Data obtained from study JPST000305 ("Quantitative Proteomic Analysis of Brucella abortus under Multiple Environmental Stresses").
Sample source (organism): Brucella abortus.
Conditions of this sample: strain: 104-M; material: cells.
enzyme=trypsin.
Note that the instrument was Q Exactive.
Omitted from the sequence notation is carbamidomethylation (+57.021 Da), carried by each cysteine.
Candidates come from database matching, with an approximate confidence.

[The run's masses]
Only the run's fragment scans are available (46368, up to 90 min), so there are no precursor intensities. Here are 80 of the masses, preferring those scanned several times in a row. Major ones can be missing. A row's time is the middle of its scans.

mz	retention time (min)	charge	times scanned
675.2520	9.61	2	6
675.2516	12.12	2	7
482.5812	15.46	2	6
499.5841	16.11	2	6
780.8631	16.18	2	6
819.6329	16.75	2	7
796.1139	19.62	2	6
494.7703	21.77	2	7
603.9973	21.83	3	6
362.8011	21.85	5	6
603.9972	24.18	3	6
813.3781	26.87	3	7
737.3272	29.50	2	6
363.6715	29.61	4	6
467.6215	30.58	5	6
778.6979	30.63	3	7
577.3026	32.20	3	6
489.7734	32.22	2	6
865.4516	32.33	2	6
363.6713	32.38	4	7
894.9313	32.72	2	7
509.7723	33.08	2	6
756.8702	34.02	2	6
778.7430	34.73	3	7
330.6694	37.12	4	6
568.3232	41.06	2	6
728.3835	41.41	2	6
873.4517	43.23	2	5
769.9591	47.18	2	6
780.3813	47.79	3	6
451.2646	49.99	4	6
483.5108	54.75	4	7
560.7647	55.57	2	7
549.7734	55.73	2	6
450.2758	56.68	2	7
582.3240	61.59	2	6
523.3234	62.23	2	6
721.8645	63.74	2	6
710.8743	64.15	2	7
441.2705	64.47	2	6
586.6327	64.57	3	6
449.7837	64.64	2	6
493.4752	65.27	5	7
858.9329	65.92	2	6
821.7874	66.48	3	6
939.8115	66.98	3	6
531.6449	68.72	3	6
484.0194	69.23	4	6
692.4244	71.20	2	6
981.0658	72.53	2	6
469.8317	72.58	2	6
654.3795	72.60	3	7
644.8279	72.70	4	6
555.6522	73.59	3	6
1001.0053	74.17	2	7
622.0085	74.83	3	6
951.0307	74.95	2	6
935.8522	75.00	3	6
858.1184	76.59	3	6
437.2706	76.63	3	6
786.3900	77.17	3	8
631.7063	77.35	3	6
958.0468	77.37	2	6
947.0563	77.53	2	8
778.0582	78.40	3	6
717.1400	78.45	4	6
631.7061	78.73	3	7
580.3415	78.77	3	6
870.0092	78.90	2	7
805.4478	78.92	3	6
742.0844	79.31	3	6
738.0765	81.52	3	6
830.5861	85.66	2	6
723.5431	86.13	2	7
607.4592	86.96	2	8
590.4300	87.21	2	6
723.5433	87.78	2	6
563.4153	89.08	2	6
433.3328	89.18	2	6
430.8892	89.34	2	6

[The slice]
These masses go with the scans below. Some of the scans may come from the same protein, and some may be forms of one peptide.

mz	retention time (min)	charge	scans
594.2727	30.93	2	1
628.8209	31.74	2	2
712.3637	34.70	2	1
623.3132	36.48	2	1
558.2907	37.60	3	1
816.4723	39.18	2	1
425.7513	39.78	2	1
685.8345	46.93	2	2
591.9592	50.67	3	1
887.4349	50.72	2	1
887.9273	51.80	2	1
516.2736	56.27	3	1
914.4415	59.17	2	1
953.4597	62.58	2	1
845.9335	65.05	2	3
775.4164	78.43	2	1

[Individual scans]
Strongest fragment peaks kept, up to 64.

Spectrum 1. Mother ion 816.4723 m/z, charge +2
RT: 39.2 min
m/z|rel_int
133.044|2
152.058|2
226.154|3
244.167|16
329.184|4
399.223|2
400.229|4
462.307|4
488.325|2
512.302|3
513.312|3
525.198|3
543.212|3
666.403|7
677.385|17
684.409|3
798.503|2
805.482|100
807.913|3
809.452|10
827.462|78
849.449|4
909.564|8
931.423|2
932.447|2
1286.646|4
Proposed sequence: no confident match

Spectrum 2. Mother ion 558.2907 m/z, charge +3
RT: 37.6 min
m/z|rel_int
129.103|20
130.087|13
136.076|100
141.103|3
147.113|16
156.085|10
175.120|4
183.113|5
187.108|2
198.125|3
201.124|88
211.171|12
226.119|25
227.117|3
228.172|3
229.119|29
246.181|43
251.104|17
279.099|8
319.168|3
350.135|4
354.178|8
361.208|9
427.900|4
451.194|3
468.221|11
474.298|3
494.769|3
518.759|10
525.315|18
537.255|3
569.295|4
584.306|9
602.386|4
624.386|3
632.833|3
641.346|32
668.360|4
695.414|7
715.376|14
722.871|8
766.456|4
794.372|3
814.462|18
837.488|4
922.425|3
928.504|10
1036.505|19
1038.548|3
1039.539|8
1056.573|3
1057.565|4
Proposed sequence: DLYPQQNPDKIDVK
Conf.: 99%
Annotated peaks: 129.103 = y1-H2O; 130.087 = y1-NH3; 136.076 = immonium Y; 147.113 = y1; 198.125 = internal PQ-CO; 201.124 = a2; 226.119 = internal PQ; 228.172 = y2-H2O; 229.119 = b2; 246.181 = y2; 354.178 = internal PQQ; 361.208 = y3; 427.900 = y11^3+; 468.221 = internal PQQN; 474.298 = y4; 569.295 = internal PDKID; 584.306 = y10-NH3^2+; 602.386 = y5; 632.833 = y11-NH3^2+; 641.346 = y11^2+; 668.360 = internal PDKIDV; 722.871 = y12^2+; 814.462 = y7; 928.504 = y8; 1038.548 = y9-H2O; 1039.539 = y9-NH3; 1056.573 = y9

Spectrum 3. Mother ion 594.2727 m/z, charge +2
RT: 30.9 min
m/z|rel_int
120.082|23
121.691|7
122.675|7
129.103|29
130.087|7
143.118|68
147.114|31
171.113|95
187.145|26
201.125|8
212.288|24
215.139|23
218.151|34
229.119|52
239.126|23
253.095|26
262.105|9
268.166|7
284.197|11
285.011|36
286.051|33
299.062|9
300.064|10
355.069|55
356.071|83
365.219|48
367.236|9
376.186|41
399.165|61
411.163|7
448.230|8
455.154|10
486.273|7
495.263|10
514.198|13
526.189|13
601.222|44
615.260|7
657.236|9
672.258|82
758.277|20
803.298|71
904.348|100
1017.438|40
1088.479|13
Proposed sequence: VALTMASDHDQ
Conf.: 99%
Annotated peaks: 143.118 = a2; 171.113 = b2; 187.145 = internal LT-CO; 215.139 = internal LT; 253.095 = internal DH; 262.105 = y2; 284.197 = b3; 367.236 = b4-H2O; 399.165 = y3; 411.163 = internal ASDH; 455.154 = internal SDHD; 514.198 = y4; 601.222 = y5; 672.258 = y6; 803.298 = y7; 904.348 = y8; 1017.438 = y9; 1088.479 = y10

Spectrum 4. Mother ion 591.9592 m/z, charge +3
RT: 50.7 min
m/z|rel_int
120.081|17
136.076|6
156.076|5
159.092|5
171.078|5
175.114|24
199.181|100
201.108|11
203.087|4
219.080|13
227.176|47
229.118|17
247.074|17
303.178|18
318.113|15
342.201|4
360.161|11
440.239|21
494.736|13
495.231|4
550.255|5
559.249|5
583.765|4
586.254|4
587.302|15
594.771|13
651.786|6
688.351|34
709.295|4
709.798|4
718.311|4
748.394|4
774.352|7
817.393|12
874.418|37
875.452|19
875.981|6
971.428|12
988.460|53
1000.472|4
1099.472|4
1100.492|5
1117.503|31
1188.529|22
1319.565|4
Proposed sequence: LLLDMAENGETFHQR
Conf.: 99%
Annotated peaks: 120.081 = immonium F; 199.181 = a2; 203.087 = internal MA; 219.080 = internal DM-CO; 227.176 = b2; 229.118 = internal LD; 247.074 = internal DM; 303.178 = y2; 318.113 = internal DMA; 342.201 = internal LLD; 360.161 = internal LDM; 440.239 = y3; 494.736 = y8^2+; 550.255 = y9-H2O^2+; 559.249 = y9^2+; 586.254 = y10-NH3^2+; 587.302 = y4; 594.771 = y10^2+; 651.786 = y11-NH3^2+; 688.351 = y5; 709.295 = y12-NH3^2+; 709.798 = y12-NH3^2+ isotope; 774.352 = y13^2+; 817.393 = y6; 874.418 = y7; 971.428 = y8-NH3; 988.460 = y8; 1099.472 = y9-H2O; 1100.492 = y9-NH3; 1117.503 = y9; 1188.529 = y10; 1319.565 = y11

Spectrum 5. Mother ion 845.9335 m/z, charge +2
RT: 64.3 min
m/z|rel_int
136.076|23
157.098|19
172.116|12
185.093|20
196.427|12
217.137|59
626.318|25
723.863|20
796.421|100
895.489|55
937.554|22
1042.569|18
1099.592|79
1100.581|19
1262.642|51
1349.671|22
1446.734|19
Proposed sequence: MLPSYGFVGLTNYTK
Conf.: 99%
Annotated peaks: 136.076 = immonium Y; 157.098 = internal VG; 185.093 = internal PS; 217.137 = a2; 626.318 = y5; 723.863 = y13^2+; 796.421 = y7; 895.489 = y8; 1042.569 = y9; 1099.592 = y10; 1262.642 = y11; 1349.671 = y12; 1446.734 = y13

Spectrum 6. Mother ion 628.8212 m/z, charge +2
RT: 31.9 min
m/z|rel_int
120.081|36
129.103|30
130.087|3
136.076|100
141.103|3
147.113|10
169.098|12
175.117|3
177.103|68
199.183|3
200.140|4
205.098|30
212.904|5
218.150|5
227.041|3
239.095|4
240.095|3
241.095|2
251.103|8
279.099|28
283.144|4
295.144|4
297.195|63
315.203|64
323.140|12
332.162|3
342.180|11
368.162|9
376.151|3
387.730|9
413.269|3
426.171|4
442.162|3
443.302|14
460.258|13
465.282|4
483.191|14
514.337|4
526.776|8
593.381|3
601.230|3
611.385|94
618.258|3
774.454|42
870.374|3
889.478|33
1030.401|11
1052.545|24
Proposed sequence: GFYDYPAKPAK
Conf.: 99%
Annotated peaks: 120.081 = immonium F; 129.103 = y1-H2O; 130.087 = y1-NH3; 136.076 = immonium Y; 141.103 = internal PA-CO; 147.113 = y1; 169.098 = internal PA; 177.103 = a2; 200.140 = y2-H2O; 205.098 = b2; 218.150 = y2; 251.103 = internal YD-CO; 279.099 = internal YD; 297.195 = y3-H2O; 315.203 = y3; 332.162 = internal YPA; 368.162 = b3; 376.151 = internal DYP; 387.730 = y7^2+; 442.162 = internal YDY; 443.302 = y4; 460.258 = internal YPAK; 465.282 = internal PAKPA; 483.191 = b4; 514.337 = y5; 526.776 = y9^2+; 611.385 = y6; 774.454 = y7; 889.478 = y8; 1052.545 = y9

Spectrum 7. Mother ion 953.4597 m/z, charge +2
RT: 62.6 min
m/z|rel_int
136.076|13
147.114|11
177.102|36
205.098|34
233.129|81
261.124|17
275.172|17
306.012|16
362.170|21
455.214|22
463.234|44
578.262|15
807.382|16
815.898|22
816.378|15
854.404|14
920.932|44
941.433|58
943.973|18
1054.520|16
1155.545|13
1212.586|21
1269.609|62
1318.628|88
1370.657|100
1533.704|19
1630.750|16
Proposed sequence: GFAPYTGGTLSYIDGMGAK
Conf.: 99%
Annotated peaks: 136.076 = immonium Y; 147.114 = y1; 177.102 = a2; 205.098 = b2; 233.129 = internal PY-CO; 261.124 = internal PY; 275.172 = y3; 362.170 = internal PYT; 463.234 = y5; 578.262 = y6; 807.382 = y16-NH3^2+; 815.898 = y16^2+; 854.404 = y8; 941.433 = y9; 1054.520 = y10; 1212.586 = y12; 1269.609 = y13; 1370.657 = y14; 1533.704 = y15; 1630.750 = y16

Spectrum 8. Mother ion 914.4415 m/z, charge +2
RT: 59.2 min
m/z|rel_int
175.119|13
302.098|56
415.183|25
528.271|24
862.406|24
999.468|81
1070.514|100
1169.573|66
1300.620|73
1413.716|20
Proposed sequence: DGELLMVAHMNEEALR
Conf.: 99%
Annotated peaks: 175.119 = y1; 302.098 = b3; 415.183 = b4; 528.271 = b5; 862.406 = y7; 999.468 = y8; 1070.514 = y9; 1169.573 = y10; 1300.620 = y11; 1413.716 = y12

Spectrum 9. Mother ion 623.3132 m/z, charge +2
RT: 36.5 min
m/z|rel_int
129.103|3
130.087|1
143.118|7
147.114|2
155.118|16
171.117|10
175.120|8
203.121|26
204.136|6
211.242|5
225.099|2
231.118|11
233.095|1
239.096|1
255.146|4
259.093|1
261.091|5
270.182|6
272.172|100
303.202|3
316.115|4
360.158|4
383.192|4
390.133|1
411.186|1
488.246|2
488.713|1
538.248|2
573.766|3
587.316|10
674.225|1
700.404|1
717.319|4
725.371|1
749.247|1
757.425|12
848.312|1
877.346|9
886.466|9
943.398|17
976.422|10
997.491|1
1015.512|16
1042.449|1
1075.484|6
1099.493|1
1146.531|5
Proposed sequence: VMEEGIVTDPR
Conf.: 99%
Annotated peaks: 175.120 = y1; 203.121 = a2; 231.118 = b2; 233.095 = internal ME-CO; 255.146 = y2-NH3; 259.093 = internal EE; 261.091 = internal ME; 270.182 = internal GIV; 272.172 = y2; 316.115 = internal EEG; 360.158 = b3; 390.133 = internal MEE; 488.246 = y4; 573.766 = y10^2+; 587.316 = y5; 700.404 = y6; 757.425 = y7; 886.466 = y8; 997.491 = y9-H2O; 1015.512 = y9; 1146.531 = y10

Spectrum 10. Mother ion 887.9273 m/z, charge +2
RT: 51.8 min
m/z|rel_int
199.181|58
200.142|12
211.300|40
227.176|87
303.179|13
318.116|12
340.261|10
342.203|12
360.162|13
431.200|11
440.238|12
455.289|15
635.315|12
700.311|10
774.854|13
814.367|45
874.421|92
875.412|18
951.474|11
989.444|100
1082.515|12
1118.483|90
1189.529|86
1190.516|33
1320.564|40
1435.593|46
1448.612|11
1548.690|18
Compared with scan 4, this peptide measures about 0.98 Da heavier. Shared peaks include scan 4's b2, y2, y3 and y7. Shifted by that mass, divided by the ion's charge: that scan's y8 to 989.444, y9 to 1118.483, y10 to 1189.529, y11 to 1320.564, y13^2+ to 774.854.
Proposed sequence: LLLDMAEN(+0.98)GETFHQR
Conf.: 98%
Annotated peaks: 199.181 = a2; 227.176 = b2; 303.179 = y2; 318.116 = internal DMA; 340.261 = b3; 342.203 = internal LLD; 360.162 = internal LDM; 431.200 = internal LDMA; 440.238 = y3; 455.289 = b4; 774.854 = y13^2+; 874.421 = y7; 989.444 = y8; 1118.483 = y9; 1189.529 = y10; 1320.564 = y11; 1435.593 = y12; 1548.690 = y13

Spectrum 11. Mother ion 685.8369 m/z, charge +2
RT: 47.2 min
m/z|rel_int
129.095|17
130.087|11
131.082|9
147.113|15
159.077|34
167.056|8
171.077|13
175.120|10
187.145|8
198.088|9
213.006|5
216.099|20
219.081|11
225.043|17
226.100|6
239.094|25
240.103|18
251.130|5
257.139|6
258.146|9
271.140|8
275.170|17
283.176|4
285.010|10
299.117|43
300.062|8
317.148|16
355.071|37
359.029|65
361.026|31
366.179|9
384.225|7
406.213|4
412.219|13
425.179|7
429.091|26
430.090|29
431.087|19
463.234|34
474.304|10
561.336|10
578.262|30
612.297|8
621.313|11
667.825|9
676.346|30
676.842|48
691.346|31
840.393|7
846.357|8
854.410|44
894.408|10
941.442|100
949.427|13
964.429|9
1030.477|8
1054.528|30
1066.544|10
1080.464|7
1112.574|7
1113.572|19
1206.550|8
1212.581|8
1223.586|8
Relative to scan 7, this peptide measures about 535.25 Da lighter. Recurring here: that scan's y1, y3, y5, y6, y8, y9 and y10.
Proposed sequence: TGGTLSYIDGMGAK
Conf.: 99%
Annotated peaks: 130.087 = y1-NH3; 131.082 = a2; 147.113 = y1; 159.077 = b2; 198.088 = b3-H2O; 216.099 = b3; 258.146 = y3-NH3; 275.170 = y3; 317.148 = b4; 406.213 = y4; 412.219 = b5-H2O; 463.234 = y5; 578.262 = y6; 691.346 = y7; 854.410 = y8; 941.442 = y9; 1054.528 = y10; 1206.550 = b13-H2O

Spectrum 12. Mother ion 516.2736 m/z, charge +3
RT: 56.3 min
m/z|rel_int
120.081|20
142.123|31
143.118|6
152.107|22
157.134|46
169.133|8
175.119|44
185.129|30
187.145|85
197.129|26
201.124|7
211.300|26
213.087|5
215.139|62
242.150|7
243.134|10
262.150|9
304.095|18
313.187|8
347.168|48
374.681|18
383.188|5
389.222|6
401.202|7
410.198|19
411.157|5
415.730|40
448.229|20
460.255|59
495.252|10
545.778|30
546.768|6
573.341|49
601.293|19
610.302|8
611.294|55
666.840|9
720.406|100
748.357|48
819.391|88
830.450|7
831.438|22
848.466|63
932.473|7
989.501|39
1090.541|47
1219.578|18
Proposed sequence: LTLETGIAHYWSR
Conf.: 99%
Annotated peaks: 157.134 = internal IA-CO; 175.119 = y1; 185.129 = internal IA; 187.145 = a2; 197.129 = b2-H2O; 215.139 = b2; 242.150 = internal GIA; 243.134 = internal LE; 262.150 = y2; 374.681 = y5^2+; 401.202 = internal LETG; 410.198 = y6^2+; 448.229 = y3; 495.252 = y8^2+; 545.778 = y9^2+; 601.293 = y10-H2O^2+; 610.302 = y10^2+; 611.294 = y4; 666.840 = y11^2+; 748.357 = y5; 819.391 = y6; 932.473 = y7; 989.501 = y8; 1090.541 = y9; 1219.578 = y10

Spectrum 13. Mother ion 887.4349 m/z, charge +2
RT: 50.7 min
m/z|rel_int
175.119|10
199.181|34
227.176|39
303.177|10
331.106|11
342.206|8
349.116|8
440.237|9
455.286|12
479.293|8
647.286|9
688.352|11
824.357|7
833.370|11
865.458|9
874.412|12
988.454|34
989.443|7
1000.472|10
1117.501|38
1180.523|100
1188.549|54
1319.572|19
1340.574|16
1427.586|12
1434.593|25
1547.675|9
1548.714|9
The same neutral mass as scan 4, at another charge and at about the same time. Shared peaks include that scan's y2, y3, y5, y7, y8, y9, y10 and y11.
Proposed sequence: LLLDMAENGETFHQR
Conf.: 99%
Annotated peaks: 175.119 = y1; 199.181 = a2; 227.176 = b2; 303.177 = y2; 440.237 = y3; 455.286 = b4; 688.352 = y5; 874.412 = y7; 988.454 = y8; 1117.501 = y9; 1188.549 = y10; 1319.572 = y11; 1434.593 = y12; 1547.675 = y13

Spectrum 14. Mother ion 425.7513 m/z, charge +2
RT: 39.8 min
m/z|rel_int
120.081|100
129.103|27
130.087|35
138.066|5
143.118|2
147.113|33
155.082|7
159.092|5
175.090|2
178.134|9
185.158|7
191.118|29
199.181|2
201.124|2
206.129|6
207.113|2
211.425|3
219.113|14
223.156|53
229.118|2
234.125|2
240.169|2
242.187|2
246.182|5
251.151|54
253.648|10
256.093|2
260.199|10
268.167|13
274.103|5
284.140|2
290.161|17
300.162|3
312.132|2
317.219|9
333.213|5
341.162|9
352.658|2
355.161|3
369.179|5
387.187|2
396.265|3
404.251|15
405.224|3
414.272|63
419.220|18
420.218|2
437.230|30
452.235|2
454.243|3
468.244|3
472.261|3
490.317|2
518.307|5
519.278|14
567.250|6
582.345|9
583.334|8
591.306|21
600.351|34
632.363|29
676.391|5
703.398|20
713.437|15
Proposed sequence: HLWPGLK
Conf.: 99%
Annotated peaks: 129.103 = y1-H2O; 130.087 = y1-NH3; 147.113 = y1; 155.082 = internal PG; 159.092 = immonium W; 223.156 = a2; 242.187 = y2-H2O; 251.151 = b2; 260.199 = y2; 268.167 = internal PGL; 284.140 = internal WP; 317.219 = y3; 341.162 = internal WPG; 414.272 = y4; 419.220 = b3-H2O; 437.230 = b3; 454.243 = internal LWPG; 591.306 = b5; 600.351 = y5; 713.437 = y6

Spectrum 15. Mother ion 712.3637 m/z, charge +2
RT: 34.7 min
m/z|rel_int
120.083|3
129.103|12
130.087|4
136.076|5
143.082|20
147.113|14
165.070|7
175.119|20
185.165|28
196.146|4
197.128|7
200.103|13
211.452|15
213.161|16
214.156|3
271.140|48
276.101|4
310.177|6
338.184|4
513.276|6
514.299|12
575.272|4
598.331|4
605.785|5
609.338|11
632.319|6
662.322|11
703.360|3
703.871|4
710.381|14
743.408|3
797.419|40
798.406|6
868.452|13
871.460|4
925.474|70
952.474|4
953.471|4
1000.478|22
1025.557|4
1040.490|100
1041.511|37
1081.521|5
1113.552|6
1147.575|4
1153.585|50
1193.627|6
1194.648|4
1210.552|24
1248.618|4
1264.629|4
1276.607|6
Proposed sequence: AAQIDGASTGTIYR
Conf.: 99%
Annotated peaks: 136.076 = immonium Y; 143.082 = b2; 175.119 = y1; 200.103 = internal AQ; 271.140 = b3; 338.184 = y2; 609.338 = y5; 632.319 = y12-H2O^2+; 703.360 = precursor-H2O^2+; 710.381 = y6; 797.419 = y7; 868.452 = y8; 925.474 = y9; 1153.585 = y11; 1264.629 = y12-NH3

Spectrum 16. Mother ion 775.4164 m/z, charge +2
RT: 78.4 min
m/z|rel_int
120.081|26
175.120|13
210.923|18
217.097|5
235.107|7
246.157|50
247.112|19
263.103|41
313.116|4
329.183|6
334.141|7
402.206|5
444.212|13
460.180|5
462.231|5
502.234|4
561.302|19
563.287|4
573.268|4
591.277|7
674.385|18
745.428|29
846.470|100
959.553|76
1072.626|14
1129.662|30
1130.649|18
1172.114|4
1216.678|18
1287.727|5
Proposed sequence: FDASGLITAIVTDAR
Conf.: 99%
Annotated peaks: 120.081 = immonium F; 175.120 = y1; 235.107 = a2; 246.157 = y2; 263.103 = b2; 329.183 = internal ASGL; 334.141 = b3; 460.180 = b5-H2O; 462.231 = y4; 561.302 = y5; 563.287 = a6; 573.268 = b6-H2O; 591.277 = b6; 674.385 = y6; 745.428 = y7; 846.470 = y8; 959.553 = y9; 1129.662 = y11; 1287.727 = y13

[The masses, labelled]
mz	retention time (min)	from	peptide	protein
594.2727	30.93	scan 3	VALTMASDHDQ	hisI
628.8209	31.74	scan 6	GFYDYPAKPAK	fadB
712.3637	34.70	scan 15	AAQIDGASTGTIYR	Hypothetical sugar ABC transporter, permease protein (Q578H8)
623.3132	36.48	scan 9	VMEEGIVTDPR	fadB
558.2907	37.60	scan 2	DLYPQQNPDKIDVK	fadB
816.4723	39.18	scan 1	unassigned	-
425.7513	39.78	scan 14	HLWPGLK	fadB
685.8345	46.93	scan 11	TGGTLSYIDGMGAK	fadB
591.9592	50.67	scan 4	LLLDMAENGETFHQR	fadB
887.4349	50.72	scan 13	LLLDMAENGETFHQR	fadB
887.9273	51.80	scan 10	LLLDMAEN(+0.98)GETFHQR	fadB
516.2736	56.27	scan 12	LTLETGIAHYWSR	hisI
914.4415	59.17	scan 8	DGELLMVAHMNEEALR	hisI
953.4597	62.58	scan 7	GFAPYTGGTLSYIDGMGAK	fadB
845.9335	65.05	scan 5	MLPSYGFVGLTNYTK	Hypothetical sugar ABC transporter, permease protein (Q578H8)
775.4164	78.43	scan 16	FDASGLITAIVTDAR	hisI

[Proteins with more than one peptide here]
- Scans 2, 4, 6, 7, 9, 10, 11, 13 and 14: 7 peptides of enoyl-CoA hydratase (fadB, Q578S1). These scans cover residues 602-612, 614-634, 651-661, 672-690 and 712-726 of its 738 residues.
- Scans 3, 8, 12 and 16: 4 peptides of Phosphoribosyl-AMP cyclohydrolase (hisI, Q57D60). These scans cover residues 24-67 and 129-139 of its 139 residues.
- Scans 5 and 15: 2 peptides of Hypothetical sugar ABC transporter, permease protein (BruAb2_0538, Q578H8). These scans cover residues 100-114 and 246-259 of its 349 residues.